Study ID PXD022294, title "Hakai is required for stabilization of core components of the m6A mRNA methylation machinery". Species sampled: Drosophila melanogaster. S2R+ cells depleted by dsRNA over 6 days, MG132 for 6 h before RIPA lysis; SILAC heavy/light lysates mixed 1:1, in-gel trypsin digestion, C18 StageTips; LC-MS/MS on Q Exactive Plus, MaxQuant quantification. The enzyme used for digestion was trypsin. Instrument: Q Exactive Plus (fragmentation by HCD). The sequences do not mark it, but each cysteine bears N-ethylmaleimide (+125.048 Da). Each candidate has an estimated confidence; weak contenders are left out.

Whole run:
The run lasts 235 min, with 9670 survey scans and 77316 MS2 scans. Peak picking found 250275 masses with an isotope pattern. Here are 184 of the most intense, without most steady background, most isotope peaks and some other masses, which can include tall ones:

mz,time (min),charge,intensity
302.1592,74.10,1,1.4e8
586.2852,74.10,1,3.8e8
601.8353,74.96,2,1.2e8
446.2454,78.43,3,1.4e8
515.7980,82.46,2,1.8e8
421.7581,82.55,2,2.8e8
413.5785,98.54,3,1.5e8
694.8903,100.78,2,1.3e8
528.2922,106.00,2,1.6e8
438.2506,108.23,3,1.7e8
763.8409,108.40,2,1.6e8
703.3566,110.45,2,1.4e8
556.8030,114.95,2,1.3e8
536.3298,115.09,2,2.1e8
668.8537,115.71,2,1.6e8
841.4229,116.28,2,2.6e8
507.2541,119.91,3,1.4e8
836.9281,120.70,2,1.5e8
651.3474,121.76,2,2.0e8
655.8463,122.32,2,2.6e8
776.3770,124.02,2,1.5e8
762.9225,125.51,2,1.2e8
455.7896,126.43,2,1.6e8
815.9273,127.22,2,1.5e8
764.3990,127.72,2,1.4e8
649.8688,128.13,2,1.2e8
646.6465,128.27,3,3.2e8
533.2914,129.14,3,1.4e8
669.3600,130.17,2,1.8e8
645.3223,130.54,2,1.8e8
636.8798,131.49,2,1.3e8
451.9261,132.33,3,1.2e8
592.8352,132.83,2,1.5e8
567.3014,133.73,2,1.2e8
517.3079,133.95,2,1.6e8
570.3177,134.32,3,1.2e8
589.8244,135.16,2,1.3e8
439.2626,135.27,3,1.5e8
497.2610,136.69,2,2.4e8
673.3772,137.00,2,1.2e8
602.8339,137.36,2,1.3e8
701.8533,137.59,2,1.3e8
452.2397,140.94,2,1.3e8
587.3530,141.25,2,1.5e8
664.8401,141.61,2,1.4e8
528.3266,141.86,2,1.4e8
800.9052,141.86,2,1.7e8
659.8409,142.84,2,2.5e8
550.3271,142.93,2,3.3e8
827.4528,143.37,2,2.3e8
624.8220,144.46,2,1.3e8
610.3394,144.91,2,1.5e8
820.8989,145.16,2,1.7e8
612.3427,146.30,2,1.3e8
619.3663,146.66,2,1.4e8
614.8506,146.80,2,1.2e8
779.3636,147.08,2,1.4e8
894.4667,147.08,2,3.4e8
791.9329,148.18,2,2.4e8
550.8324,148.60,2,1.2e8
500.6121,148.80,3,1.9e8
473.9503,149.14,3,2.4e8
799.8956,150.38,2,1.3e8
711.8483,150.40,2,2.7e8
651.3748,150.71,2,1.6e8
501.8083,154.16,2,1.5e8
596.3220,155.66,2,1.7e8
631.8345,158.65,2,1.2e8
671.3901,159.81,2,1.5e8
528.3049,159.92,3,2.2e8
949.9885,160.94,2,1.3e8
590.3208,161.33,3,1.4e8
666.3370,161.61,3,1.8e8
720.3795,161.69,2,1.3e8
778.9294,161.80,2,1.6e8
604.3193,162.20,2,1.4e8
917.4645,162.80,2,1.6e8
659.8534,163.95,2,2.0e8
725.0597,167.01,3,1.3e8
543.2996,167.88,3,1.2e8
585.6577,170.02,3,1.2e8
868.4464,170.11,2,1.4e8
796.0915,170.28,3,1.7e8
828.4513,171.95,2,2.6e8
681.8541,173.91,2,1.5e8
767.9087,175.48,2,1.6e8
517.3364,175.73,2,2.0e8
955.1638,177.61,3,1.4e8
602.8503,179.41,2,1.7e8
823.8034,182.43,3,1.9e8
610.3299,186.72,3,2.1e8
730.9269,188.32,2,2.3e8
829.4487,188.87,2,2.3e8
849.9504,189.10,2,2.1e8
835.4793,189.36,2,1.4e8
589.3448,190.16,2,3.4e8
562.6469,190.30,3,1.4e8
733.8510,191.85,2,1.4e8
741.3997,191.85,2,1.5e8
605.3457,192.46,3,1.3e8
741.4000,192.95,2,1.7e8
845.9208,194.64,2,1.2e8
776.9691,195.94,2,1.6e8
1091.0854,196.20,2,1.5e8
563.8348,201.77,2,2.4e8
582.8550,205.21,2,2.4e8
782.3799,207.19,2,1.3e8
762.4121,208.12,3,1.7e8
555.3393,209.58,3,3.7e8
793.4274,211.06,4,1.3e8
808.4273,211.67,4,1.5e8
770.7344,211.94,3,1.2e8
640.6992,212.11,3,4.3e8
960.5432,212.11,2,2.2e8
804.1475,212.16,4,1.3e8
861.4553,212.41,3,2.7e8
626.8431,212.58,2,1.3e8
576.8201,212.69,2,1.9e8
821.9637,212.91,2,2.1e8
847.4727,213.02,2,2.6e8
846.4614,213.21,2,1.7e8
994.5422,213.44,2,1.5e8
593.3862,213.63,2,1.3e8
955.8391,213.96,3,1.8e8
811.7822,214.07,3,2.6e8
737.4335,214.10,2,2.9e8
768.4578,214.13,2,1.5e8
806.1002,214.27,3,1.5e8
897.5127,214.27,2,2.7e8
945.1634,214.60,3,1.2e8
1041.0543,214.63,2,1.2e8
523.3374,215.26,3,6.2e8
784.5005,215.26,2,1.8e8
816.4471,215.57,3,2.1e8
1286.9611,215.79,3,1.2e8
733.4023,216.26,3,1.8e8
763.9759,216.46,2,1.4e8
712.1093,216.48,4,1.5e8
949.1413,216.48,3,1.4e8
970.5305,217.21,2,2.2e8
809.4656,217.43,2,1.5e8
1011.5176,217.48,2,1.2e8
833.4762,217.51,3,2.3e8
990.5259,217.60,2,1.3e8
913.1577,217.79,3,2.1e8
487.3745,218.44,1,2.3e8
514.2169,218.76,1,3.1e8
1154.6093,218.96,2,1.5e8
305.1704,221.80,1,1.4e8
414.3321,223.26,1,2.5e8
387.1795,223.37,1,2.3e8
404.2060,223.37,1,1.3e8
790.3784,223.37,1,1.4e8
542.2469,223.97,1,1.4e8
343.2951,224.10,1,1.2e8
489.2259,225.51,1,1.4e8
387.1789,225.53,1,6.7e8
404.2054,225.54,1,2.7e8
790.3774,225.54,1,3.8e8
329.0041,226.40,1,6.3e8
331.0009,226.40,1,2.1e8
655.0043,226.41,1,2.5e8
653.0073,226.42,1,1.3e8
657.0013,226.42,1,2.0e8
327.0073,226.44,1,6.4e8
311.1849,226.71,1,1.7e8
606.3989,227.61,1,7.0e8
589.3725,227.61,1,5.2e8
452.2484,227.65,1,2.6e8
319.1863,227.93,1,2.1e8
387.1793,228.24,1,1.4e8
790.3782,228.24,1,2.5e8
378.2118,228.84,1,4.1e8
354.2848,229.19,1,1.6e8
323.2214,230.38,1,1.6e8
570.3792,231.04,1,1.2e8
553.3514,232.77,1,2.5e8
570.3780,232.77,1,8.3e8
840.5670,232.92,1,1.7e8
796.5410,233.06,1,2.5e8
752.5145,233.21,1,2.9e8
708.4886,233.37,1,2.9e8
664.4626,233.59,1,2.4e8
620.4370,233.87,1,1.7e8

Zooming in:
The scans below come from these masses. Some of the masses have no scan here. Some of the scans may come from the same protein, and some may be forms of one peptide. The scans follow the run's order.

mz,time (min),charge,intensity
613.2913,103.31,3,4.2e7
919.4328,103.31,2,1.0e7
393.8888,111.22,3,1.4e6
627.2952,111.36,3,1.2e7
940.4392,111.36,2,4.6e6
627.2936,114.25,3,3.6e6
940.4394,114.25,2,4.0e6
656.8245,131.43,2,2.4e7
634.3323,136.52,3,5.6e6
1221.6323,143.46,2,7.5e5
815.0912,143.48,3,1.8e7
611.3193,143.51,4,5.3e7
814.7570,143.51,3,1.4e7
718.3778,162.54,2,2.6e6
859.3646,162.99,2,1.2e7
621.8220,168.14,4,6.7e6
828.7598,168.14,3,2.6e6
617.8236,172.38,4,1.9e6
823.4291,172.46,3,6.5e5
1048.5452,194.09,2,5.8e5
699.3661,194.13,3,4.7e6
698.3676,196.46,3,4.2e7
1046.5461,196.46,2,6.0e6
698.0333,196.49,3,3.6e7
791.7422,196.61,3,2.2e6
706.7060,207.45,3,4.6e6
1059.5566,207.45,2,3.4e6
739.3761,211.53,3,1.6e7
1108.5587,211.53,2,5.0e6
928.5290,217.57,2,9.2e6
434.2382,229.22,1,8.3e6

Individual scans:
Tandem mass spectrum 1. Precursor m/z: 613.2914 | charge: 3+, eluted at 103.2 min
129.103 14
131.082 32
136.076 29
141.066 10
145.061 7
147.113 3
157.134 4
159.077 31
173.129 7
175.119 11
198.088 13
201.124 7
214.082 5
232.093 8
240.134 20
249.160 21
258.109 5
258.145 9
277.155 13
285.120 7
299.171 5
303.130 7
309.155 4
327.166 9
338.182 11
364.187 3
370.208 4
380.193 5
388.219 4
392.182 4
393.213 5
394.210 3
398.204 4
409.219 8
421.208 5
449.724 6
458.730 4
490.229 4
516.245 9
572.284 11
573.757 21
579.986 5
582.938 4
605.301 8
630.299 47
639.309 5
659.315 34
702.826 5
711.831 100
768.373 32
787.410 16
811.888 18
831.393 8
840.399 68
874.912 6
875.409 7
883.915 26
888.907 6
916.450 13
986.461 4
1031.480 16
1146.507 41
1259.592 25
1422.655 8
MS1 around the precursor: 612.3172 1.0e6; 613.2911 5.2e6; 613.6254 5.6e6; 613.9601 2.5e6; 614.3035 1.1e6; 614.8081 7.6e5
Peaks accounted for: 175.119 y(1) +R, 338.182 y(2) +Y, 409.219 y(3) +A, 572.284 y(4) +Y, 659.315 y(5) +S, 787.410 y(6) +K, 394.210 y(6)^2, 916.450 y(7) +E, 458.730 y(7)^2, 1031.480 y(8) +D, 516.245 y(8)^2, 1146.507 y(9) +D, 573.757 y(9)^2, 1259.592 y(10) +L, 630.299 y(10)^2, 1422.655 y(11) +Y, 711.831 y(11)^2, 768.373 y(12)^2 +L, 811.888 y(13)^2 +S, 840.399 y(14)^2 +G, 883.915 y(15)^2 +S, 159.077 b(2) +AS, 303.130 b(4) +GS, 449.724 y(7)-H2O^2, 702.826 y(11)-H2O^2, 831.393 y(14)-H2O^2, 874.912 y(15)-H2O^2, 875.409 y(15)-NH3^2, 141.066 b(2)-H2O, 198.088 b(3)-H2O, 285.120 b(4)-H2O, 398.204 b(5)-H2O, 131.082 a(2), 145.061 int SG, 173.129 int SL-CO, 201.124 int SL, 214.082 int SGS-H2O, 232.093 int SGS, 240.134 int EK-H2O, 249.160 int LY-CO, 258.145 int EK, 277.155 int LY, 364.187 int SLY, 392.182 int YLD, 421.208 int GSLY, 136.076 imm. Y
Matches:
#1 ASGSLYLDDEKSYAYR | high, 99%
From: Glucosidase II subunit alpha (GCS2alpha, Q7KMM4)

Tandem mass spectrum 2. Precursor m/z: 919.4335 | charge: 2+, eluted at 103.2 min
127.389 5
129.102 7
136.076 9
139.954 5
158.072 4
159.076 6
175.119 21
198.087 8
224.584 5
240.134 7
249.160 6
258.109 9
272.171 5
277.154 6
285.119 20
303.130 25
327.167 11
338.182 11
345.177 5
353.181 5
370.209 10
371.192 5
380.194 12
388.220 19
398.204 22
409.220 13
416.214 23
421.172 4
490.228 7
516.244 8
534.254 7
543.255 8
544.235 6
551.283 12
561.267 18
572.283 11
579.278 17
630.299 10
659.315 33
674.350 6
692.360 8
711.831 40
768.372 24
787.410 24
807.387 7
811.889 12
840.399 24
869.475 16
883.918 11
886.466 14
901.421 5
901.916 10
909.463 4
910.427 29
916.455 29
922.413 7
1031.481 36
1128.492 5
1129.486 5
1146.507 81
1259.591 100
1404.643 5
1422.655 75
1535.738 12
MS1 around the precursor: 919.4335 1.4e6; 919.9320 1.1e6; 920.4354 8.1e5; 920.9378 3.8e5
The same neutral mass as scan 1, at another charge and at about the same time. Recurring here: scan 1's y(10), y(10)^2, y(11), y(11)^2, y(12)^2, y(13)^2, y(14)^2 and y(15)^2.
Peaks accounted for: 175.119 y(1) +R, 338.182 y(2) +Y, 409.220 y(3) +A, 572.283 y(4) +Y, 659.315 y(5) +S, 787.410 y(6) +K, 916.455 y(7) +E, 1031.481 y(8) +D, 516.244 y(8)^2, 1146.507 y(9) +D, 1259.591 y(10) +L, 630.299 y(10)^2, 1422.655 y(11) +Y, 711.831 y(11)^2, 1535.738 y(12) +L, 768.372 y(12)^2, 811.889 y(13)^2 +S, 840.399 y(14)^2 +G, 883.918 y(15)^2 +S, 159.076 b(2) +AS, 303.130 b(4) +GS, 416.214 b(5) +L, 579.278 b(6) +Y, 692.360 b(7) +L, 807.387 b(8) +D, 922.413 b(9) +D, 1128.492 y(9)-H2O, 1129.486 y(9)-NH3, 1404.643 y(11)-H2O, 198.087 b(3)-H2O, 285.119 b(4)-H2O, 398.204 b(5)-H2O, 561.267 b(6)-H2O, 674.350 b(7)-H2O, 388.220 a(5), 551.283 a(6), 910.427 parent-H2O^2, 249.160 int LY-CO, 277.154 int LY, 327.167 int EKS-H2O, 345.177 int EKS, 136.076 imm. Y
Matches:
#1 ASGSLYLDDEKSYAYR | high, 99%
From: Glucosidase II subunit alpha (GCS2alpha, Q7KMM4)

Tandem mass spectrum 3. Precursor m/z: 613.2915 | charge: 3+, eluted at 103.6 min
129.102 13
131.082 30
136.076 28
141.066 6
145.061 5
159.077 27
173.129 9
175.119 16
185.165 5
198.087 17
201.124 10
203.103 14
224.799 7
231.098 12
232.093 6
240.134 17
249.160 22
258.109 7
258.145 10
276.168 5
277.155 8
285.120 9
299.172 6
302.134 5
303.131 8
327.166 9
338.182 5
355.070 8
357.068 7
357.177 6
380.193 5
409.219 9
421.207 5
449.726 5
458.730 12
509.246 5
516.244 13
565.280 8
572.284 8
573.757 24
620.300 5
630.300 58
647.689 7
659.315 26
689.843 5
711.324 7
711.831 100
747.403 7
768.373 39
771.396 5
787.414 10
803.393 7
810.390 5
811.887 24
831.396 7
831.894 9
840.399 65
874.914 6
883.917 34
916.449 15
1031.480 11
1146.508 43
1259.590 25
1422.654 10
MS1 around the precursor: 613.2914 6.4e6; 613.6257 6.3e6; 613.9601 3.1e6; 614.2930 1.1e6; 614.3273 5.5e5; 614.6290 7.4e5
Same neutral mass as scan 2, at another charge and at about the same time. The peaks in common include that scan's y(10), y(10)^2, y(11), y(11)^2, y(12)^2, y(13)^2, y(14)^2 and y(15)^2.
Peaks accounted for: 175.119 y(1) +R, 338.182 y(2) +Y, 409.219 y(3) +A, 572.284 y(4) +Y, 659.315 y(5) +S, 787.414 y(6) +K, 916.449 y(7) +E, 458.730 y(7)^2, 1031.480 y(8) +D, 516.244 y(8)^2, 1146.508 y(9) +D, 573.757 y(9)^2, 1259.590 y(10) +L, 630.300 y(10)^2, 1422.654 y(11) +Y, 711.831 y(11)^2, 768.373 y(12)^2 +L, 811.887 y(13)^2 +S, 840.399 y(14)^2 +G, 883.917 y(15)^2 +S, 159.077 b(2) +AS, 303.131 b(4) +GS, 449.726 y(7)-H2O^2, 831.396 y(14)-H2O^2, 831.894 y(14)-NH3^2, 874.914 y(15)-H2O^2, 141.066 b(2)-H2O, 198.087 b(3)-H2O, 285.120 b(4)-H2O, 131.082 a(2), 145.061 int SG, 173.129 int SL-CO, 201.124 int SL, 232.093 int SGS, 240.134 int EK-H2O, 249.160 int LY-CO, 258.145 int EK, 277.155 int LY, 421.207 int GSLY, 136.076 imm. Y
Matches:
#1 ASGSLYLDDEKSYAYR | high, 99%
From: Glucosidase II subunit alpha (GCS2alpha, Q7KMM4)

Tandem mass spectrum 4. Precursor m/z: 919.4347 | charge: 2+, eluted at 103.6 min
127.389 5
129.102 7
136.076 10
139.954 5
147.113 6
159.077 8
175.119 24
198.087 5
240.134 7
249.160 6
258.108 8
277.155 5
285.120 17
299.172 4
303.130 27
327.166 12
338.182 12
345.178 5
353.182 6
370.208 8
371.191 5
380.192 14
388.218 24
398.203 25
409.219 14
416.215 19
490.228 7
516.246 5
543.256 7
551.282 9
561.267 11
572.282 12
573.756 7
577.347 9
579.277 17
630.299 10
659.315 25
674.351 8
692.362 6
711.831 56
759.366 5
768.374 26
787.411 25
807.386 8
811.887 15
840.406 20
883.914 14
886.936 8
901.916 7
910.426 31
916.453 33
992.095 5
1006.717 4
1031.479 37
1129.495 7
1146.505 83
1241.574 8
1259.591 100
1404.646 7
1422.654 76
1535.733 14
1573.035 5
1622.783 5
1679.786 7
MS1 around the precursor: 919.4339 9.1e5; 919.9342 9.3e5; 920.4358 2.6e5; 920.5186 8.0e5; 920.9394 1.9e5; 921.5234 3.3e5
Same neutral mass as scan 3, in a different charge state and at about the same time. The peaks in common include scan 3's y(10), y(10)^2, y(11), y(11)^2, y(12)^2, y(13)^2, y(14)^2 and y(15)^2.
Peaks accounted for: 175.119 y(1) +R, 338.182 y(2) +Y, 409.219 y(3) +A, 572.282 y(4) +Y, 659.315 y(5) +S, 787.411 y(6) +K, 916.453 y(7) +E, 1031.479 y(8) +D, 516.246 y(8)^2, 1146.505 y(9) +D, 573.756 y(9)^2, 1259.591 y(10) +L, 630.299 y(10)^2, 1422.654 y(11) +Y, 711.831 y(11)^2, 1535.733 y(12) +L, 768.374 y(12)^2, 1622.783 y(13) +S, 811.887 y(13)^2, 1679.786 y(14) +G, 840.406 y(14)^2, 883.914 y(15)^2 +S, 159.077 b(2) +AS, 303.130 b(4) +GS, 416.215 b(5) +L, 579.277 b(6) +Y, 692.362 b(7) +L, 807.386 b(8) +D, 1241.574 y(10)-H2O, 1404.646 y(11)-H2O, 759.366 y(12)-H2O^2, 198.087 b(3)-H2O, 285.120 b(4)-H2O, 398.203 b(5)-H2O, 561.267 b(6)-H2O, 674.351 b(7)-H2O, 388.218 a(5), 551.282 a(6), 910.426 parent-H2O^2, 249.160 int LY-CO, 277.155 int LY, 327.166 int EKS-H2O, 345.178 int EKS, 136.076 imm. Y
Matches:
#1 ASGSLYLDDEKSYAYR | high, 99%
From: Glucosidase II subunit alpha (GCS2alpha, Q7KMM4)

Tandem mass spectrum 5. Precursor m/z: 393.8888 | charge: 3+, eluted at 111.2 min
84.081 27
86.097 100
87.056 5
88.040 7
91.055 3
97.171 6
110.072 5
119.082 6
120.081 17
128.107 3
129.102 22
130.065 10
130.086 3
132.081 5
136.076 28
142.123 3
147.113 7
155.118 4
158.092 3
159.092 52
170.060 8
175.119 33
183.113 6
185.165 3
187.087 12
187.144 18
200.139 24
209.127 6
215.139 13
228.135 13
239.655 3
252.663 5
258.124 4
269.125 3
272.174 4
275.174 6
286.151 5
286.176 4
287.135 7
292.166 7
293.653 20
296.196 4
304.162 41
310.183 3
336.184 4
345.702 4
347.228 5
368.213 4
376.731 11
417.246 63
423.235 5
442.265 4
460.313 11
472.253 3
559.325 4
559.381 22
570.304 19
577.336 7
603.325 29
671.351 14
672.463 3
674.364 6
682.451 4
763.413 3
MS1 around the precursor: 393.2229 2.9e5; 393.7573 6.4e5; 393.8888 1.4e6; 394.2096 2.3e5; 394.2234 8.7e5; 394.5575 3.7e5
Peaks accounted for: 175.119 y(1) +R, 304.162 y(2) +E, 417.246 y(3) +I, 209.127 y(3)^2, 603.325 y(4) +W, 674.364 y(5) +A, 292.166 b(2) +YK, 577.336 b(5) +TLA, 763.413 b(6) +W, 158.092 y(1)-NH3, 286.151 y(2)-H2O, 287.135 y(2)-NH3, 293.653 y(4)-NH3^2, 559.325 b(5)-H2O, 187.144 int TL-CO, 215.139 int TL, 258.124 int AW, 286.176 int TLA, 472.253 int TLAW, 84.081 imm. K-NH3, 86.097 imm. L/I, 136.076 imm. Y, 159.092 imm. W
Matches:
#1 YKTLAWIER | high, 99%
From: Glucosidase II subunit alpha (GCS2alpha, Q7KMM4)

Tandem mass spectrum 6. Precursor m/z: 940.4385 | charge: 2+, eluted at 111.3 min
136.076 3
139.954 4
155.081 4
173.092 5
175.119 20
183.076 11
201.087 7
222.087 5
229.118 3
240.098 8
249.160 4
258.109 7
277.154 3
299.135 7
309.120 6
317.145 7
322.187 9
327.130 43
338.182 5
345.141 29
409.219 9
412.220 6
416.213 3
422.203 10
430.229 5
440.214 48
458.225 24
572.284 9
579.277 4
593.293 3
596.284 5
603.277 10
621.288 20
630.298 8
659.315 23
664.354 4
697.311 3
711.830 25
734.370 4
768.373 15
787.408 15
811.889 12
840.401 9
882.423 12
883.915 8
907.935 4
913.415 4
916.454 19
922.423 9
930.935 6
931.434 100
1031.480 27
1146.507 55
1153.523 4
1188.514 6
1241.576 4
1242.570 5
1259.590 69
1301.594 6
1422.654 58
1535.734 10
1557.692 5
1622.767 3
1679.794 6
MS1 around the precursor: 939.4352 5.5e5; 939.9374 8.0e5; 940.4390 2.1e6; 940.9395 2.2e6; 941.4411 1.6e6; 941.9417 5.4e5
Against scan 4, the neutral mass is about 42.01 Da heavier. Recurring here: scan 4's y(11)^2, y(12), y(12)^2, y(13), y(13)^2, y(14), y(14)^2 and y(15)^2. Moved by the same mass: scan 4's b(2) to 201.087, b(4) to 345.141, b(5) to 458.225, b(6) to 621.288, b(7) to 734.370.
Peaks accounted for: 175.119 y(1) +R, 338.182 y(2) +Y, 409.219 y(3) +A, 572.284 y(4) +Y, 659.315 y(5) +S, 787.408 y(6) +K, 916.454 y(7) +E, 1031.480 y(8) +D, 1146.507 y(9) +D, 1259.590 y(10) +L, 630.298 y(10)^2, 1422.654 y(11) +Y, 711.830 y(11)^2, 1535.734 y(12) +L, 768.373 y(12)^2, 1622.767 y(13) +S, 811.889 y(13)^2, 1679.794 y(14) +G, 840.401 y(14)^2, 883.915 y(15)^2 +S, 201.087 b(2) +(ac)-AS, 258.109 b(3) +G, 345.141 b(4) +S, 458.225 b(5) +L, 621.288 b(6) +Y, 734.370 b(7) +L, 1241.576 y(10)-H2O, 1242.570 y(10)-NH3, 183.076 b(2)-H2O, 240.098 b(3)-H2O, 327.130 b(4)-H2O, 440.214 b(5)-H2O, 603.277 b(6)-H2O, 173.092 a(2), 317.145 a(4), 430.229 a(5), 593.293 a(6), 931.434 parent-H2O^2, 229.118 int LD, 249.160 int LY-CO, 277.154 int LY, 136.076 imm. Y
Matches:
#1 (ac)-ASGSLYLDDEKSYAYR | fairly high, 90%
From: Glucosidase II subunit alpha (GCS2alpha, Q7KMM4)

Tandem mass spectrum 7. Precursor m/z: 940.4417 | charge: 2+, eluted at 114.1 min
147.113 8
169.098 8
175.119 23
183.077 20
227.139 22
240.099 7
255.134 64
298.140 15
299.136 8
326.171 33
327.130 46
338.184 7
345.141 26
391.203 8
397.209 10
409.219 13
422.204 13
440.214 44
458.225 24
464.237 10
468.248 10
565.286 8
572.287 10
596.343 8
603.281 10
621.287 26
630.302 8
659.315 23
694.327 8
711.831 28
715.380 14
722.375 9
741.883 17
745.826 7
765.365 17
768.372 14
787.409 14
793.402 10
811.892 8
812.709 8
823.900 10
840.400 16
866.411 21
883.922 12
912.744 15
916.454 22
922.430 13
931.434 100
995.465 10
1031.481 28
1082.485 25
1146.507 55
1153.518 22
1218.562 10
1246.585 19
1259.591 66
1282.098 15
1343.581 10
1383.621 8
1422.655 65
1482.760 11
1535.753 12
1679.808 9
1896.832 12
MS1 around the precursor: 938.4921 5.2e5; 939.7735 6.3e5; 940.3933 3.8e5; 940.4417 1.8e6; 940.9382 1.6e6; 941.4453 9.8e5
The same precursor as scan 6, but 3 min later. Recurring here: scan 6's y(10)^2, y(11), y(11)^2, y(12), y(12)^2, y(13)^2, y(14)^2 and y(15)^2.
Peaks accounted for: 175.119 y(1) +R, 338.184 y(2) +Y, 409.219 y(3) +A, 572.287 y(4) +Y, 659.315 y(5) +S, 787.409 y(6) +K, 916.454 y(7) +E, 1031.481 y(8) +D, 1146.507 y(9) +D, 1259.591 y(10) +L, 630.302 y(10)^2, 1422.655 y(11) +Y, 711.831 y(11)^2, 1535.753 y(12) +L, 768.372 y(12)^2, 811.892 y(13)^2 +S, 840.400 y(14)^2 +G, 883.922 y(15)^2 +S, 345.141 b(4), 458.225 b(5) +L, 621.287 b(6) +Y, 183.077 b(2)-H2O, 240.099 b(3)-H2O, 327.130 b(4)-H2O, 440.214 b(5)-H2O, 603.281 b(6)-H2O, 931.434 parent-H2O^2
Matches:
#1 (ac)-ASGSLYLDDEKSYAYR | fairly high, 90%
From: Glucosidase II subunit alpha (GCS2alpha, Q7KMM4)

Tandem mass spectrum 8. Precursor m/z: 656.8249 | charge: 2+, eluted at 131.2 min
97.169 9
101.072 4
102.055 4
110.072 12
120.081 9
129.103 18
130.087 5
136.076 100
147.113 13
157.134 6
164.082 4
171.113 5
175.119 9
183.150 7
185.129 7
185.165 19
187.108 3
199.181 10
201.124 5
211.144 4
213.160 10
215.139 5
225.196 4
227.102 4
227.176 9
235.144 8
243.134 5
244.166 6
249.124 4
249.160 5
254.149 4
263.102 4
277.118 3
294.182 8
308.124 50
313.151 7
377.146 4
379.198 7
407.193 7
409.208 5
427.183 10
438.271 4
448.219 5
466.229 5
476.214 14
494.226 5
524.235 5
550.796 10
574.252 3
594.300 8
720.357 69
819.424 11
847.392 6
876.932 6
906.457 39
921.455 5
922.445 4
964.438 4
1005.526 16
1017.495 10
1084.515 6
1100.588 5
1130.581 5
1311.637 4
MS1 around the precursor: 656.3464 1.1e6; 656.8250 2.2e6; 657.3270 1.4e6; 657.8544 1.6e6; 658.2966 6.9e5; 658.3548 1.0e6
Peaks accounted for: 147.113 y(1) +K, 294.182 y(2) +F, 409.208 y(3) +D, 524.235 y(4) +D, 720.357 y(6) +PV, 819.424 y(7) +V, 906.457 y(8) +S, 1005.526 y(9) +V, 308.124 b(3) +SGY, 407.193 b(4) +V, 494.226 b(5) +S, 129.103 y(1)-H2O, 130.087 y(1)-NH3, 476.214 b(5)-H2O, 379.198 a(4), 466.229 a(5), 187.108 int VS, 263.102 int DF, 427.183 int PVDD, 574.252 int PVDDF, 120.081 imm. F, 136.076 imm. Y
Matches:
#1 SGYVSVPVDDFK | high, 99%
From: Glucosidase II subunit alpha (GCS2alpha, Q7KMM4)

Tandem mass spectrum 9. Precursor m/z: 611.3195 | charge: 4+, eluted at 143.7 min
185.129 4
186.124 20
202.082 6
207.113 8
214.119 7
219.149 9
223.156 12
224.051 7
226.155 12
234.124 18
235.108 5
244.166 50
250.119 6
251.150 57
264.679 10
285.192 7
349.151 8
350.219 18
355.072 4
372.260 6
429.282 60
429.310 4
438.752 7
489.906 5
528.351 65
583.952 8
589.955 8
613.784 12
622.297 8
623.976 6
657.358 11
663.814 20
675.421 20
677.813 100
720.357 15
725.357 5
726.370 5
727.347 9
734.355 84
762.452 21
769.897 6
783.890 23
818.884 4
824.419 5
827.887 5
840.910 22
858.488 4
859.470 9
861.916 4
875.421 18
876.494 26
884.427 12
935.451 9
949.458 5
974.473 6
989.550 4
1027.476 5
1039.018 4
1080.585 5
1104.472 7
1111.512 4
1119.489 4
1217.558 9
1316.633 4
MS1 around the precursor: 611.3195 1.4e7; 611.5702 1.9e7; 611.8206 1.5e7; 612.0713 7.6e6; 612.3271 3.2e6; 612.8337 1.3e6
Peaks accounted for: 244.166 y(2) +PK, 372.260 y(3) +K, 429.282 y(4) +G, 528.351 y(5) +V, 264.679 y(5)^2, 675.421 y(6) +F, 762.452 y(7) +S, 876.494 y(8) +N, 438.752 y(8)^2, 251.150 b(2) +IH, 350.219 b(3) +V, 974.473 b(8), 613.784 b(10)^2 +HD, 677.813 b(11)^2 +Q, 734.355 b(12)^2 +L, 489.906 b(12)^3, 783.890 b(13)^2 +V, 840.910 b(14)^2 +N, 884.427 b(15)^2 +S, 589.955 b(15)^3, 226.155 y(2)-H2O, 858.488 y(8)-H2O, 859.470 y(8)-NH3, 657.358 y(12)-H2O^2, 875.421 b(15)-H2O^2, 223.156 a(2), 186.124 int GK, 202.082 int NS, 207.113 int SF-CO, 214.119 int VN, 235.108 int SF, 285.192 int VGK, 349.151 int NSF
Matches:
#1 IHVNYEFAHDQLVNSFVGKPK | high, 99%
From: Glucosidase II subunit alpha (GCS2alpha, Q7KMM4)

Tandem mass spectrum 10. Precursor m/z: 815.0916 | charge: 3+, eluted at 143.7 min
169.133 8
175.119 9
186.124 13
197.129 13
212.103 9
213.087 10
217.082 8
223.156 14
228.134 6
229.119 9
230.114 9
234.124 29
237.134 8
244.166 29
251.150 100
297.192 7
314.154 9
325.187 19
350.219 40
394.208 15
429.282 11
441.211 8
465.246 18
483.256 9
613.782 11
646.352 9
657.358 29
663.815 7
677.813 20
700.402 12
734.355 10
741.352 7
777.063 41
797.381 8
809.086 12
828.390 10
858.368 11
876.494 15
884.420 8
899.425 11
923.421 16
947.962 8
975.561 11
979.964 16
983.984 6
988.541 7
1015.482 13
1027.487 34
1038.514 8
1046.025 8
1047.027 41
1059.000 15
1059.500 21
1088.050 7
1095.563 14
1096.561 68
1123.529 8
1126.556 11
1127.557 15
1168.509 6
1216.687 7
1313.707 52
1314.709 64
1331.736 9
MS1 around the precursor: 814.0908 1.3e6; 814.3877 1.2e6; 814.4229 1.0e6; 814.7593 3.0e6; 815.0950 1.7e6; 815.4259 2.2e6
Peaks accounted for: 244.166 y(2) +PK, 429.282 y(4) +GK, 876.494 y(8), 975.561 y(9) +V, 1331.736 y(12) +DQL, 1047.027 y(18)^2, 1096.561 y(19)^2 +V, 777.063 y(20)^3 +H, 251.150 b(2) +IH, 350.219 b(3) +V, 613.782 b(10)^2, 677.813 b(11)^2 +Q, 734.355 b(12)^2 +L, 884.420 b(15)^2 +VNS, 1314.709 y(12)-NH3, 657.358 y(12)-H2O^2, 1038.514 y(18)-NH3^2, 1088.050 y(19)-NH3^2, 1027.487 b(18)-NH3^2, 223.156 a(2), 809.086 parent-NH3^3, 186.124 int GK, 237.134 int HV
Matches:
#1 IHVNYEFAHDQLVNSFVGKPK as its M+1 isotope | high, 99%
From: Glucosidase II subunit alpha (GCS2alpha, Q7KMM4)

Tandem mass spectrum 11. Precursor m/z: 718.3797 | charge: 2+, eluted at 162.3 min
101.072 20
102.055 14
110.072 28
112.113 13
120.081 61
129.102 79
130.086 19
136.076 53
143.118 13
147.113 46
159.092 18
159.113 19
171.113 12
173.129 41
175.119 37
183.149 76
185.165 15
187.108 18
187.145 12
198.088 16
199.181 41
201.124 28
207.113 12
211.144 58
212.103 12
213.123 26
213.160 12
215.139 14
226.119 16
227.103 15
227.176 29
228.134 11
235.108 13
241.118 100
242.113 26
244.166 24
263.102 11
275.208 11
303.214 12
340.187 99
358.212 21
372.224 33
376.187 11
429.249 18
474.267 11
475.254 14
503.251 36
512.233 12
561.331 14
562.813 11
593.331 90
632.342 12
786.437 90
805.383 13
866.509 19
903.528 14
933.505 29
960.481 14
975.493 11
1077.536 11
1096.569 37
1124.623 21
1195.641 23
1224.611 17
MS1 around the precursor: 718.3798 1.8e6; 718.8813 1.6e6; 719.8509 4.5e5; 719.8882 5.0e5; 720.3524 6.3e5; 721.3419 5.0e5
Peaks accounted for: 147.113 y(1) +K, 275.208 y(2) +K, 786.437 y(7), 933.505 y(8) +F, 1096.569 y(9) +Y, 1195.641 y(10) +V, 241.118 b(2) +(+26)-VD, 340.187 b(3) +V, 503.251 b(4) +Y, 129.102 y(1)-H2O, 130.086 y(1)-NH3, 372.224 y(3)-H2O, 213.123 a(2), 475.254 a(4), 429.249 int FPAI, 512.233 int PAIDD, 120.081 imm. F, 136.076 imm. Y
Matches:
#1 (+26)-VDVYFPAIDDKK | fairly high, 90%
From: Glucosidase II subunit alpha (GCS2alpha, Q7KMM4)

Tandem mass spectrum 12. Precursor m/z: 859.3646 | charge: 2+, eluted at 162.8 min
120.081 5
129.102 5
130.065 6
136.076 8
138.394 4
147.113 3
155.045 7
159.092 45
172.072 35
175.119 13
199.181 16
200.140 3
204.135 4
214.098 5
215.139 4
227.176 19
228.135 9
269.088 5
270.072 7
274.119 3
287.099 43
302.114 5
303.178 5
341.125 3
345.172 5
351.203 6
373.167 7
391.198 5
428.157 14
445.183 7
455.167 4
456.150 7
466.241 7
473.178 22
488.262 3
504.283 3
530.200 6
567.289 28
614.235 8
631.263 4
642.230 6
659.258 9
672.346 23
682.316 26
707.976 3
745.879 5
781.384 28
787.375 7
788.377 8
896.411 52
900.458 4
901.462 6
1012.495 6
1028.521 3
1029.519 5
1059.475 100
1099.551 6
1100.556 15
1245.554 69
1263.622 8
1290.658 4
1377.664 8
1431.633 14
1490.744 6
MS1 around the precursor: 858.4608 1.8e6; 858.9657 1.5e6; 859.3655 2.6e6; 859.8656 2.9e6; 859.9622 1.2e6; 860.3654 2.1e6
Peaks accounted for: 175.119 y(1) +R, 303.178 y(2) +Q, 466.241 y(3) +Y, 567.289 y(4) +T, 682.316 y(5) +D, 781.384 y(6) +V, 391.198 y(6)^2, 896.411 y(7) +D, 1059.475 y(8) +Y, 1245.554 y(9) +W, 1431.633 y(10) +W, 172.072 b(2) +NG, 287.099 b(3) +D, 473.178 b(4) +W, 659.258 b(5) +W, 155.045 b(2)-NH3, 269.088 b(3)-H2O, 270.072 b(3)-NH3, 455.167 b(4)-H2O, 456.150 b(4)-NH3, 642.230 b(5)-NH3, 445.183 a(4), 631.263 a(5), 274.119 int DW-CO, 302.114 int DW, 345.172 int WW-CO, 373.167 int WW, 136.076 imm. Y, 159.092 imm. W
Matches:
#1 NGDWWYDVDTYQR | high, 99%
From: Glucosidase II subunit alpha (GCS2alpha, Q7KMM4)
Likely also present: LILNYAQIDPSHFGK, charge 2, m/z 858.46; its peaks: 147.113 y(1), 204.135 y(2), 227.176 b(2), 351.203 y(3), 488.262 y(4), 672.346 y(6), 787.375 y(7), 900.458 y(8), 1028.521 y(9), 1099.551 y(10)

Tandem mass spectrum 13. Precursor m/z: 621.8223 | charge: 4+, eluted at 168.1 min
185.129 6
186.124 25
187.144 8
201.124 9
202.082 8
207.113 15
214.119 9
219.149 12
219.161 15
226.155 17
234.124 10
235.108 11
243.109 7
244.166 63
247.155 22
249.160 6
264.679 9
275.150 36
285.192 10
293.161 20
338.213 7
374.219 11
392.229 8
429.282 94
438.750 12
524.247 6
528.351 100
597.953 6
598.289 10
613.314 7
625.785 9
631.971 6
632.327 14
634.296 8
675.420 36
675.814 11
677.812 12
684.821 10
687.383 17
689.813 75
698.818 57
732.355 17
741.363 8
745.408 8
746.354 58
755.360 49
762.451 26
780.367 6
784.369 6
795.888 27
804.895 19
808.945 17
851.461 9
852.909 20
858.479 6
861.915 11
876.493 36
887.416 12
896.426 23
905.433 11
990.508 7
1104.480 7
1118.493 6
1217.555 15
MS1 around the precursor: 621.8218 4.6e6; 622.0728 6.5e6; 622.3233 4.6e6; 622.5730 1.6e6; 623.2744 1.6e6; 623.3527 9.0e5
Relative to scan 9, this peptide measures about 42.01 Da heavier. Shared peaks include scan 9's y(2), y(4), y(5), y(5)^2, y(6), y(7), y(8) and y(8)^2. Moved by the same mass, divided by the ion's charge: scan 9's b(2) to 293.161, b(3) to 392.229, b(11)^2 to 698.818, b(12)^2 to 755.360, b(13)^2 to 804.895.
Peaks accounted for: 244.166 y(2) +PK, 429.282 y(4) +GK, 528.351 y(5) +V, 264.679 y(5)^2, 675.420 y(6) +F, 338.213 y(6)^2, 762.451 y(7) +S, 876.493 y(8) +N, 438.750 y(8)^2, 293.161 b(2) +(ac)-IH, 392.229 b(3) +V, 698.818 b(11)^2, 755.360 b(12)^2 +L, 804.895 b(13)^2 +V, 861.915 b(14)^2 +N, 905.433 b(15)^2 +S, 226.155 y(2)-H2O, 858.479 y(8)-H2O, 275.150 b(2)-H2O, 374.219 b(3)-H2O, 780.367 b(6)-H2O, 625.785 b(10)-H2O^2, 689.813 b(11)-H2O^2, 746.354 b(12)-H2O^2, 795.888 b(13)-H2O^2, 852.909 b(14)-H2O^2, 896.426 b(15)-H2O^2, 186.124 int GK, 202.082 int NS, 207.113 int SF-CO, 214.119 int VN, 235.108 int SF, 285.192 int VGK
Matches:
#1 (ac)-IHVNYEFAHDQLVNSFVGKPK | fairly high, 85%
#2 other | very low, 15%
From: Glucosidase II subunit alpha (GCS2alpha, Q7KMM4)

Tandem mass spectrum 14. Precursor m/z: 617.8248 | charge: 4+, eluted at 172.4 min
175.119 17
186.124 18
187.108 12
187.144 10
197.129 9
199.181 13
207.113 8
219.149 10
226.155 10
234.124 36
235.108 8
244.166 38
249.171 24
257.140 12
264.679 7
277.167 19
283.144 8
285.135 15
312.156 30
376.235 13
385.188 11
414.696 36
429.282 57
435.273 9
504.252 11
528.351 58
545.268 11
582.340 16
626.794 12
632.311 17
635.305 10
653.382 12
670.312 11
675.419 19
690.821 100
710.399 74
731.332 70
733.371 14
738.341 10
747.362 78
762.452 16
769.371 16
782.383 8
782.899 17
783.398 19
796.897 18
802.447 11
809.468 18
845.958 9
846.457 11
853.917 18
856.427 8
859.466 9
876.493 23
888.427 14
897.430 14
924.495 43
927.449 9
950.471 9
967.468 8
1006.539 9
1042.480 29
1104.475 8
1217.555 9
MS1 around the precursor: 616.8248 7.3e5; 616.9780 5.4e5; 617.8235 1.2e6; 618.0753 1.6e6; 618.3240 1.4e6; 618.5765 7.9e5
Relative to scan 9, the neutral mass is about 26.02 Da heavier. Shared peaks include scan 9's y(2), y(4), y(5), y(5)^2, y(6), y(7) and y(8). Moved by the same mass, divided by the ion's charge: scan 9's b(2) to 277.167, b(3) to 376.235, b(10)^2 to 626.794, b(11)^2 to 690.821, b(12)^2 to 747.362.
Peaks accounted for: 244.166 y(2) +PK, 429.282 y(4) +GK, 528.351 y(5) +V, 264.679 y(5)^2, 675.419 y(6) +F, 762.452 y(7) +S, 876.493 y(8) +N, 277.167 b(2) +(+26)-IH, 376.235 b(3) +V, 782.383 b(6) +NYE, 626.794 b(10)^2, 690.821 b(11)^2 +Q, 747.362 b(12)^2 +L, 796.897 b(13)^2 +V, 853.917 b(14)^2 +N, 897.430 b(15)^2 +S, 226.155 y(2)-H2O, 859.466 y(8)-NH3, 888.427 b(15)-H2O^2, 249.171 a(2), 186.124 int GK, 207.113 int SF-CO, 235.108 int SF
Matches:
#1 (+26)-IHVNYEFAHDQLVNSFVGKPK | fairly high, 85%
#2 other | very low, 15%
From: Glucosidase II subunit alpha (GCS2alpha, Q7KMM4)

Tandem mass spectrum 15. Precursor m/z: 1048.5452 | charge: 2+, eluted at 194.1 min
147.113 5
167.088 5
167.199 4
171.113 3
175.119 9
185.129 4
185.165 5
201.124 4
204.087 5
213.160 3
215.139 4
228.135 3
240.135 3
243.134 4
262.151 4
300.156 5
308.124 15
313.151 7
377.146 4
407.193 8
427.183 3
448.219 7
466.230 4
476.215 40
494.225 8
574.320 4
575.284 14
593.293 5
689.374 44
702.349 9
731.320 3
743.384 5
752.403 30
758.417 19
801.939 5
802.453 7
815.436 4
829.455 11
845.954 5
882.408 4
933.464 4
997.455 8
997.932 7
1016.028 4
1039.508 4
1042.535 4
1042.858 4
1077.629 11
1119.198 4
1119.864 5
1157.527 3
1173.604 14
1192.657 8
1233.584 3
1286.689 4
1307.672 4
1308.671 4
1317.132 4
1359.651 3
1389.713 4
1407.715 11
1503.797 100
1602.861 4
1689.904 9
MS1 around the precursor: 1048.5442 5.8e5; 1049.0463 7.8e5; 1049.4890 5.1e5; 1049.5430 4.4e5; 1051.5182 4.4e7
Against scan 8, this peptide measures about 783.44 Da heavier. The peaks in common include scan 8's b(3), b(4) and b(5). Shifted by that mass: scan 8's y(2) to 1077.629 (y(8) here), y(3) to 1192.657 (y(9) here), y(4) to 1307.672 (y(10) here), y(6) to 1503.797 (y(12) here), y(7) to 1602.861 (y(13) here).
Peaks accounted for: 175.119 y(1) +R, 689.374 y(5), 802.453 y(6) +I, 1077.629 y(8) +FK, 1192.657 y(9) +D, 1307.672 y(10) +D, 1503.797 y(12) +PV, 752.403 y(12)^2, 1602.861 y(13) +V, 801.939 y(13)^2, 1689.904 y(14) +S, 308.124 b(3) +SGY, 407.193 b(4) +V, 494.225 b(5) +S, 593.293 b(6) +V, 1407.715 b(13), 476.215 b(5)-H2O, 575.284 b(6)-H2O, 1389.713 b(13)-H2O, 466.230 a(5), 427.183 int PVDD, 702.349 int PVDDFK, 1308.671 y(10) iso1
Matches:
#1 SGYVSVPVDDFKIPVW(kyn)QR | fairly high, 85%
#2 other | very low, 15%
From: Glucosidase II subunit alpha (GCS2alpha, Q7KMM4)

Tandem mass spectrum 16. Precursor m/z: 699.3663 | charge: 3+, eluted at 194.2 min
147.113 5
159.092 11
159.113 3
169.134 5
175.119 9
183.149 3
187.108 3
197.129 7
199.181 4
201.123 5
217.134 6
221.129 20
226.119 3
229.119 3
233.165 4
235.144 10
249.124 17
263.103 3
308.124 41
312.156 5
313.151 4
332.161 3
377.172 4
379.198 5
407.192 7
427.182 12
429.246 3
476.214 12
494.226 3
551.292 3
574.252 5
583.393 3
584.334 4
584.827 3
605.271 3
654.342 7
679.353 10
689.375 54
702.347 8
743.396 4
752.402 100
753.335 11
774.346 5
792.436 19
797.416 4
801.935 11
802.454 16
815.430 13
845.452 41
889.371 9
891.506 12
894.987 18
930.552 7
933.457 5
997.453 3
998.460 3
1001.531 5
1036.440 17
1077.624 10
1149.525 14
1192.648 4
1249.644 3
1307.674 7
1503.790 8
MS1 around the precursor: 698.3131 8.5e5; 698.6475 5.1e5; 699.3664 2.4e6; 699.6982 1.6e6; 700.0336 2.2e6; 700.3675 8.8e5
Same neutral mass as scan 15, at another charge and at about the same time. Recurring here: scan 15's y(5), y(6), y(8), y(9), y(10), y(12), y(12)^2 and y(13)^2.
Peaks accounted for: 175.119 y(1) +R, 689.375 y(5), 802.454 y(6) +I, 930.552 y(7) +K, 1077.624 y(8) +F, 1192.648 y(9) +D, 1307.674 y(10) +D, 654.342 y(10)^2, 1503.790 y(12) +PV, 752.402 y(12)^2, 801.935 y(13)^2 +V, 845.452 y(14)^2 +S, 894.987 y(15)^2 +V, 308.124 b(3) +SGY, 407.192 b(4) +V, 494.226 b(5) +S, 743.396 y(12)-H2O^2, 476.214 b(5)-H2O, 379.198 a(4), 159.113 int VS-CO, 169.134 int VP-CO, 187.108 int VS, 197.129 int VP, 263.103 int DF, 312.156 int PVD, 427.182 int PVDD, 574.252 int PVDDF, 702.347 int PVDDFK, 159.092 imm. W
Matches:
#1 SGYVSVPVDDFKIPVW(kyn)QR | fairly high, 85%
#2 other | very low, 15%
From: Glucosidase II subunit alpha (GCS2alpha, Q7KMM4)

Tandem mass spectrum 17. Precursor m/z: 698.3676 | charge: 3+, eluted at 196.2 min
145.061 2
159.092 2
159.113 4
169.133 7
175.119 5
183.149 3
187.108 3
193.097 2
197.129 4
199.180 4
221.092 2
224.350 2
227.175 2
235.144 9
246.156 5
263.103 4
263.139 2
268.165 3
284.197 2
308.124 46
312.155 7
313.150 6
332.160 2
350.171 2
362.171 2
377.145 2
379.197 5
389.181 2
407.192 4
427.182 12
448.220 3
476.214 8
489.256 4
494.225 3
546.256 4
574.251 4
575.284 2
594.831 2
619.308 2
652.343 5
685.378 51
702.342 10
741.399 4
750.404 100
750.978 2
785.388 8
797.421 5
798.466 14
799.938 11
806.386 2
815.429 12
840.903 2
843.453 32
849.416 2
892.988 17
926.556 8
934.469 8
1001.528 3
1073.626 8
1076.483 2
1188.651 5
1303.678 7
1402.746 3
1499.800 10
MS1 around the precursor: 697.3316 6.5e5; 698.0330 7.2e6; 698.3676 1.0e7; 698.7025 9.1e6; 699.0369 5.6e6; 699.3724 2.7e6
Peaks accounted for: 175.119 y(1) +R, 489.256 y(3) +WQ, 685.378 y(5) +PV, 798.466 y(6) +I, 926.556 y(7) +K, 1073.626 y(8) +F, 1188.651 y(9) +D, 594.831 y(9)^2, 1303.678 y(10) +D, 652.343 y(10)^2, 1402.746 y(11) +V, 1499.800 y(12) +P, 750.404 y(12)^2, 799.938 y(13)^2 +V, 843.453 y(14)^2 +S, 892.988 y(15)^2 +V, 145.061 b(2) +SG, 308.124 b(3) +Y, 407.192 b(4) +V, 494.225 b(5) +S, 741.399 y(12)-H2O^2, 389.181 b(4)-H2O, 476.214 b(5)-H2O, 575.284 b(6)-H2O, 379.197 a(4), 159.113 int VS-CO, 169.133 int VP-CO, 187.108 int VS, 193.097 int GY-CO, 197.129 int VP, 221.092 int GY, 235.144 int YV-CO, 263.103 int DF, 263.139 int YV, 312.155 int PVD, 332.160 int YVS-H2O, 350.171 int YVS, 427.182 int PVDD, 574.251 int PVDDF, 702.342 int PVDDFK, 159.092 imm. W
Matches:
#1 SGYVSVPVDDFKIPVWQR as its M+1 isotope | high, 99%
From: Glucosidase II subunit alpha (GCS2alpha, Q7KMM4)

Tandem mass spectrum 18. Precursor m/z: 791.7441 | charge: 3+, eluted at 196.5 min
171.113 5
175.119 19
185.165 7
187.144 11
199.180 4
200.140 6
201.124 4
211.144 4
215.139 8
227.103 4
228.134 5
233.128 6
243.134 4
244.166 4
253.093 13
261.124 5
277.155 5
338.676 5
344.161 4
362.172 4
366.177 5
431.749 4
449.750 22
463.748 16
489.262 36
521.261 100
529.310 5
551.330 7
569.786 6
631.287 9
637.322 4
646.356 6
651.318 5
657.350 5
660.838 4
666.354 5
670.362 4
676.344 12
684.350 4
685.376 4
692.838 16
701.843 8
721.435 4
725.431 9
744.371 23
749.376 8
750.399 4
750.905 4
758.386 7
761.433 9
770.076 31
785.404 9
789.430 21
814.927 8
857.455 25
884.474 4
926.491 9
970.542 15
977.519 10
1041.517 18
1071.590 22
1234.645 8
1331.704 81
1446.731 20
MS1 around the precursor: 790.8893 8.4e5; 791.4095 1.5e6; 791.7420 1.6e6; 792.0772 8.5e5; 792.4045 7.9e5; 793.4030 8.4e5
Peaks accounted for: 175.119 y(1) +R, 631.287 y(4) +CLD, 744.371 y(5) +I, 857.455 y(6) +I, 970.542 y(7) +L, 1071.590 y(8) +T, 1234.645 y(9) +Y, 1331.704 y(10) +P, 666.354 y(10)^2, 1446.731 y(11) +D, 529.310 b(5), 676.344 b(6) +M(ox), 338.676 b(6)^2, 789.430 b(7) +L, 926.491 b(8) +H, 463.748 b(8)^2, 1041.517 b(9) +D, 521.261 b(9)^2, 569.786 b(10)^2 +P, 651.318 b(11)^2 +Y, 701.843 b(12)^2 +T, 758.386 b(13)^2 +L, 814.927 b(14)^2 +I, 657.350 y(10)-H2O^2, 725.431 b(7)-CH4SO, 977.519 b(9)-CH4SO, 692.838 b(12)-H2O^2, 749.376 b(13)-H2O^2, 761.433 a(7), 770.076 parent-CH4SO^3, 785.404 parent-H2O^3, 187.144 int TL-CO, 215.139 int TL, 233.128 int PY-CO, 253.093 int HD, 261.124 int PY, 344.161 int TLM(ox)-H2O, 362.172 int TLM(ox), 366.177 int LHD
Matches:
#1 RASTLM(ox)LHDPYTLIICLDR as its M+1 isotope | high, 99%
From: Glucosidase II subunit alpha (GCS2alpha, Q7KMM4)

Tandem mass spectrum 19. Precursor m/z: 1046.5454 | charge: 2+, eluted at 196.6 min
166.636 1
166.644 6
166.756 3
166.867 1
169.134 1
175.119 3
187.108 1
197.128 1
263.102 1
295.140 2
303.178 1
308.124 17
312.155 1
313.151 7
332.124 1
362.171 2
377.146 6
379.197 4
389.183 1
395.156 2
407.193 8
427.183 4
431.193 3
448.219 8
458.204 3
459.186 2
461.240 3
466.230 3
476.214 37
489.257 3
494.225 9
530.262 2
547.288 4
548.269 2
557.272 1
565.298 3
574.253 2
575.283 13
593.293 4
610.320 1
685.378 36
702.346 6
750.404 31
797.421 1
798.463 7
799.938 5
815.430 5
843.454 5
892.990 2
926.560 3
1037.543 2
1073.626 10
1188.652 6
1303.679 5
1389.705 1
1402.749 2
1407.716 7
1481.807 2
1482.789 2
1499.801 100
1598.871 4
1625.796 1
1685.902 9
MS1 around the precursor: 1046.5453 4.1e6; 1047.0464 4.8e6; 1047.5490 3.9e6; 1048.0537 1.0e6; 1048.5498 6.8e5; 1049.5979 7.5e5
Relative to scan 15, this peptide measures about 4.00 Da lighter. Shared peaks include that scan's b(3), b(4), b(5), b(6), b(13) and y(1). Shifted by that mass: scan 15's y(5) to 685.378, y(6) to 798.463, y(8) to 1073.626, y(9) to 1188.652, y(10) to 1303.679.
Peaks accounted for: 175.119 y(1) +R, 303.178 y(2) +Q, 489.257 y(3) +W, 685.378 y(5) +PV, 798.463 y(6) +I, 926.560 y(7) +K, 1073.626 y(8) +F, 1188.652 y(9) +D, 1303.679 y(10) +D, 1402.749 y(11) +V, 1499.801 y(12) +P, 750.404 y(12)^2, 1598.871 y(13) +V, 799.938 y(13)^2, 1685.902 y(14) +S, 843.454 y(14)^2, 892.990 y(15)^2 +V, 308.124 b(3) +SGY, 407.193 b(4) +V, 494.225 b(5) +S, 593.293 b(6) +V, 1407.716 b(13), 389.183 b(4)-H2O, 476.214 b(5)-H2O, 575.283 b(6)-H2O, 1389.705 b(13)-H2O, 379.197 a(4), 466.230 a(5), 565.298 a(6), 1037.543 parent-H2O^2, 169.134 int VP-CO, 187.108 int VS, 197.128 int VP, 263.102 int DF, 312.155 int PVD, 427.183 int PVDD, 574.253 int PVDDF, 702.346 int PVDDFK
Matches:
#1 SGYVSVPVDDFKIPVWQR | high, 99%
From: Glucosidase II subunit alpha (GCS2alpha, Q7KMM4)

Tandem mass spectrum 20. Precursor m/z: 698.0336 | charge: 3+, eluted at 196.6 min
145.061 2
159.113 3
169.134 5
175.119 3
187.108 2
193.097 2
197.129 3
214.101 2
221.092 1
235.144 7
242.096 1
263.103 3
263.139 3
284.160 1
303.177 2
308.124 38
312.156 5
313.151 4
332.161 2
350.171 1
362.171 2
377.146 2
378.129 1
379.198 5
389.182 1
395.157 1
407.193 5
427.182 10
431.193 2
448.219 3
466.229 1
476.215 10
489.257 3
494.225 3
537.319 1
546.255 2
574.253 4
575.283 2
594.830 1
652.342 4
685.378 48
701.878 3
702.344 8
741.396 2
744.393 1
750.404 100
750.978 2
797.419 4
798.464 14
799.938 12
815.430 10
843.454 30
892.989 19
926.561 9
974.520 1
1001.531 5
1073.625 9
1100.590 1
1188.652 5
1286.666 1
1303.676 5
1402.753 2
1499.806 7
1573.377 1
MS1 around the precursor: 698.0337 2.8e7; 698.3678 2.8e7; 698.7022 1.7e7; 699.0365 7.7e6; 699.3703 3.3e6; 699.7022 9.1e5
Same neutral mass as scan 19, in a different charge state and at about the same time. Recurring here: that scan's y(9), y(10), y(11), y(12), y(12)^2, y(13)^2, y(14)^2 and y(15)^2.
Peaks accounted for: 175.119 y(1) +R, 303.177 y(2) +Q, 489.257 y(3) +W, 685.378 y(5) +PV, 798.464 y(6) +I, 926.561 y(7) +K, 1073.625 y(8) +F, 537.319 y(8)^2, 1188.652 y(9) +D, 594.830 y(9)^2, 1303.676 y(10) +D, 652.342 y(10)^2, 1402.753 y(11) +V, 701.878 y(11)^2, 1499.806 y(12) +P, 750.404 y(12)^2, 799.938 y(13)^2 +V, 843.454 y(14)^2 +S, 892.989 y(15)^2 +V, 974.520 y(16)^2 +Y, 145.061 b(2) +SG, 308.124 b(3) +Y, 407.193 b(4) +V, 494.225 b(5) +S, 741.396 y(12)-H2O^2, 389.182 b(4)-H2O, 476.215 b(5)-H2O, 575.283 b(6)-H2O, 379.198 a(4), 466.229 a(5), 159.113 int VS-CO, 169.134 int VP-CO, 187.108 int VS, 193.097 int GY-CO, 197.129 int VP, 221.092 int GY, 235.144 int YV-CO, 263.103 int DF, 263.139 int YV, 284.160 int SVP, 312.156 int PVD, 332.161 int YVS-H2O, 350.171 int YVS, 378.129 int DDF, 427.182 int PVDD, 574.253 int PVDDF, 702.344 int PVDDFK
Matches:
#1 SGYVSVPVDDFKIPVWQR | high, 99%
From: Glucosidase II subunit alpha (GCS2alpha, Q7KMM4)

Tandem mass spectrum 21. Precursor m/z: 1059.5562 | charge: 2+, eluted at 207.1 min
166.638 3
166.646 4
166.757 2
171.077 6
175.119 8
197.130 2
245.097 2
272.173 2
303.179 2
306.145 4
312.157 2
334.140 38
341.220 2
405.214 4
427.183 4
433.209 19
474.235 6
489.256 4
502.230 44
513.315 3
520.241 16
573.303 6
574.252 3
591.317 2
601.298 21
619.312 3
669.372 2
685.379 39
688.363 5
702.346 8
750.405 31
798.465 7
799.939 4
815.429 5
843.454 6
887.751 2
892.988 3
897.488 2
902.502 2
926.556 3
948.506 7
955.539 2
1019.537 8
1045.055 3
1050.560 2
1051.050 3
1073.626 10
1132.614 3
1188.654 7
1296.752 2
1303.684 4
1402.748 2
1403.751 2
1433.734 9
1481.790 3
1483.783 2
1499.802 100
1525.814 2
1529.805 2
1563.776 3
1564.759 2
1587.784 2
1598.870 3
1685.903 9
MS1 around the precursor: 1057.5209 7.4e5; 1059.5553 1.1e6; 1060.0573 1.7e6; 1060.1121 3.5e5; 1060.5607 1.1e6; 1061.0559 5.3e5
Against scan 20, the neutral mass is about 26.02 Da heavier. The peaks in common include that scan's y(9), y(10), y(11), y(12), y(12)^2, y(13)^2, y(14)^2 and y(15)^2. Moved by the same mass: scan 20's b(2) to 171.077, b(3) to 334.140, b(4) to 433.209, b(5) to 520.241.
Peaks accounted for: 175.119 y(1) +R, 303.179 y(2) +Q, 489.256 y(3) +W, 685.379 y(5) +PV, 798.465 y(6) +I, 926.556 y(7) +K, 1073.626 y(8) +F, 1188.654 y(9) +D, 1303.684 y(10) +D, 1402.748 y(11) +V, 1499.802 y(12) +P, 750.405 y(12)^2, 1598.870 y(13) +V, 799.939 y(13)^2, 1685.903 y(14) +S, 843.454 y(14)^2, 892.988 y(15)^2 +V, 171.077 b(2) +(+26)-SG, 334.140 b(3) +Y, 433.209 b(4) +V, 520.241 b(5) +S, 619.312 b(6) +V, 815.429 b(8) +PV, 1433.734 b(13), 1481.790 y(12)-H2O, 502.230 b(5)-H2O, 601.298 b(6)-H2O, 306.145 a(3), 405.214 a(4), 591.317 a(6), 1050.560 parent-H2O^2, 1051.050 parent-NH3^2, 197.130 int VP, 312.157 int PVD, 427.183 int PVDD, 574.252 int PVDDF, 702.346 int PVDDFK, 1403.751 y(11) iso1
Matches:
#1 (+26)-SGYVSVPVDDFKIPVWQR | fairly high, 90%
From: Glucosidase II subunit alpha (GCS2alpha, Q7KMM4)

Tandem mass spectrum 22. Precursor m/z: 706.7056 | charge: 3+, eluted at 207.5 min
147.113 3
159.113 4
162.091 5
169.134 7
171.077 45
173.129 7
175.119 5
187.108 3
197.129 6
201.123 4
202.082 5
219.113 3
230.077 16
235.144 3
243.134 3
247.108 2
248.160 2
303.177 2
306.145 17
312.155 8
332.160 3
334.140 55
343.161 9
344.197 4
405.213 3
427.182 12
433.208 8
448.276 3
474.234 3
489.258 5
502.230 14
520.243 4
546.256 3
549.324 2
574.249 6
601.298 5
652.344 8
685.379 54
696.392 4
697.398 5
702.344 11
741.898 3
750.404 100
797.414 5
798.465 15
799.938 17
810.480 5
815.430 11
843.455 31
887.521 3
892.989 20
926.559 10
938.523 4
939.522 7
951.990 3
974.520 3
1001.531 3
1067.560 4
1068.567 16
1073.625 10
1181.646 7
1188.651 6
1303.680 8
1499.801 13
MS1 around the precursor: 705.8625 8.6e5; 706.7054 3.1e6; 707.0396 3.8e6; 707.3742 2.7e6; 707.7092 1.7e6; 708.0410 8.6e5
The same neutral mass as scan 21, at another charge and at about the same time. The peaks in common include that scan's y(8), y(9), y(10), y(12), y(12)^2, y(13)^2, y(14)^2 and y(15)^2.
Peaks accounted for: 175.119 y(1) +R, 303.177 y(2) +Q, 489.258 y(3) +W, 685.379 y(5) +PV, 798.465 y(6) +I, 926.559 y(7) +K, 1073.625 y(8) +F, 1188.651 y(9) +D, 1303.680 y(10) +D, 652.344 y(10)^2, 1499.801 y(12) +PV, 750.404 y(12)^2, 799.938 y(13)^2 +V, 843.455 y(14)^2 +S, 892.989 y(15)^2 +V, 974.520 y(16)^2 +Y, 171.077 b(2) +(+26)-SG, 334.140 b(3) +Y, 433.208 b(4) +V, 520.243 b(5) +S, 815.430 b(8) +VPV, 741.898 y(12)-NH3^2, 502.230 b(5)-H2O, 601.298 b(6)-H2O, 797.414 b(8)-H2O, 306.145 a(3), 405.213 a(4), 159.113 int VS-CO, 169.134 int VP-CO, 187.108 int VS, 197.129 int VP, 312.155 int PVD, 427.182 int PVDD, 574.249 int PVDDF, 702.344 int PVDDFK
Matches:
#1 (+26)-SGYVSVPVDDFKIPVWQR | fairly high, 85%
#2 other | very low, 15%
From: Glucosidase II subunit alpha (GCS2alpha, Q7KMM4)

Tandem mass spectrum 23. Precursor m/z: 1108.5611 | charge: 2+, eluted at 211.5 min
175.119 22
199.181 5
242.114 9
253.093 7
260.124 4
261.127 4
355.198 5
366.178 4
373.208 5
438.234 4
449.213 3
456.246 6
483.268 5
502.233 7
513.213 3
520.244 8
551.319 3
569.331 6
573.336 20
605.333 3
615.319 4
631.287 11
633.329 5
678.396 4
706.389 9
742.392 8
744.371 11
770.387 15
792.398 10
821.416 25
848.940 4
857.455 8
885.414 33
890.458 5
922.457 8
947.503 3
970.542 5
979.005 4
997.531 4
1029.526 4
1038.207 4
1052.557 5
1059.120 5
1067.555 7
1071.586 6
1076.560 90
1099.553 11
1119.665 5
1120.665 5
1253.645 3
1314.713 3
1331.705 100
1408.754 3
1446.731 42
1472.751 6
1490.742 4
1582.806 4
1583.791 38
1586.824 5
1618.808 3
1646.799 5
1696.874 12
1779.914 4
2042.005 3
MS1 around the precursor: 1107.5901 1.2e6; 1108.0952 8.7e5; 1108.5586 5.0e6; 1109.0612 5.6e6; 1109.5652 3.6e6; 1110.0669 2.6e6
Peaks accounted for: 175.119 y(1) +R, 631.287 y(4) +CLD, 744.371 y(5) +I, 857.455 y(6) +I, 970.542 y(7) +L, 1071.586 y(8) +T, 1331.705 y(10) +PY, 1446.731 y(11) +D, 1583.791 y(12) +H, 792.398 y(12)^2, 1696.874 y(13) +L, 848.940 y(13)^2, 922.457 y(14)^2 +M(ox), 979.005 y(15)^2 +L, 1029.526 y(16)^2 +T, 260.124 b(3) +AST, 373.208 b(4) +L, 520.244 b(5) +M(ox), 633.329 b(6) +L, 770.387 b(7) +H, 885.414 b(8) +D, 1472.751 b(13), 2042.005 b(17), 1779.914 y(14)-CH4SO, 890.458 y(14)-CH4SO^2, 997.531 y(16)-CH4SO^2, 242.114 b(3)-H2O, 355.198 b(4)-H2O, 456.246 b(5)-CH4SO, 502.233 b(5)-H2O, 569.331 b(6)-CH4SO, 615.319 b(6)-H2O, 706.389 b(7)-CH4SO, 821.416 b(8)-CH4SO, 1408.754 b(13)-CH4SO, 605.333 a(6), 742.392 a(7), 1076.560 parent-CH4SO^2, 1099.553 parent-H2O^2, 253.093 int HD, 261.127 int LM(ox), 366.178 int LHD, 513.213 int M(ox)LHD
Matches:
#1 ASTLM(ox)LHDPYTLIICLDR | high, 99%
From: Glucosidase II subunit alpha (GCS2alpha, Q7KMM4)

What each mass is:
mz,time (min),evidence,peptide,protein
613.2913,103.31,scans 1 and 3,ASGSLYLDDEKSYAYR,GCS2alpha
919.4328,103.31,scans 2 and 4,ASGSLYLDDEKSYAYR,GCS2alpha
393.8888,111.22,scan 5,YKTLAWIER,GCS2alpha
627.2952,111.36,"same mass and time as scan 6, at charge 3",(ac)-ASGSLYLDDEKSYAYR,GCS2alpha
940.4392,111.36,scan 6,(ac)-ASGSLYLDDEKSYAYR,GCS2alpha
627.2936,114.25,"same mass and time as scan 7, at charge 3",(ac)-ASGSLYLDDEKSYAYR,GCS2alpha
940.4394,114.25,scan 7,(ac)-ASGSLYLDDEKSYAYR,GCS2alpha
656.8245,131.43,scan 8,SGYVSVPVDDFK,GCS2alpha
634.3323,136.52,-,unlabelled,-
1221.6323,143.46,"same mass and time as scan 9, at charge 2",IHVNYEFAHDQLVNSFVGKPK,GCS2alpha
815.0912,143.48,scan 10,IHVNYEFAHDQLVNSFVGKPK as its M+1 isotope,GCS2alpha
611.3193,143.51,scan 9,IHVNYEFAHDQLVNSFVGKPK,GCS2alpha
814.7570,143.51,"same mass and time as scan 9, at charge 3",IHVNYEFAHDQLVNSFVGKPK,GCS2alpha
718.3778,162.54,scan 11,(+26)-VDVYFPAIDDKK,GCS2alpha
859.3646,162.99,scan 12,NGDWWYDVDTYQR,GCS2alpha
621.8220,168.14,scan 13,(ac)-IHVNYEFAHDQLVNSFVGKPK,GCS2alpha
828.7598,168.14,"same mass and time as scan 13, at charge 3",(ac)-IHVNYEFAHDQLVNSFVGKPK,GCS2alpha
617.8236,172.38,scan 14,(+26)-IHVNYEFAHDQLVNSFVGKPK,GCS2alpha
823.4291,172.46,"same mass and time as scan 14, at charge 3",(+26)-IHVNYEFAHDQLVNSFVGKPK,GCS2alpha
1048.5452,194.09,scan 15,SGYVSVPVDDFKIPVW(kyn)QR,GCS2alpha
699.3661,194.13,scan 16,SGYVSVPVDDFKIPVW(kyn)QR,GCS2alpha
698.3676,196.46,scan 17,SGYVSVPVDDFKIPVWQR as its M+1 isotope,GCS2alpha
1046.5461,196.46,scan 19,SGYVSVPVDDFKIPVWQR,GCS2alpha
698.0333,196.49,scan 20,SGYVSVPVDDFKIPVWQR,GCS2alpha
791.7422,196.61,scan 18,RASTLM(ox)LHDPYTLIICLDR as its M+1 isotope,GCS2alpha
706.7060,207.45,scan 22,(+26)-SGYVSVPVDDFKIPVWQR,GCS2alpha
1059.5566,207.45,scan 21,(+26)-SGYVSVPVDDFKIPVWQR,GCS2alpha
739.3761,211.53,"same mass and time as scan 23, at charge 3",ASTLM(ox)LHDPYTLIICLDR,GCS2alpha
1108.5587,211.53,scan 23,ASTLM(ox)LHDPYTLIICLDR,GCS2alpha
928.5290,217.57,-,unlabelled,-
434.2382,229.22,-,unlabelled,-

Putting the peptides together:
- Scans 1, 2, 3, 4, 5, 6, 7, 8, 9, 10, 11, 12, 13, 14, 15, 16, 17, 18, 19, 20, 21, 22 and 23: 9 peptides of Glucosidase II subunit alpha (GCS2alpha, Q7KMM4). These scans cover residues 742-766, 770-787, 800-818, 822-837 and 842-871 of its 924 residues.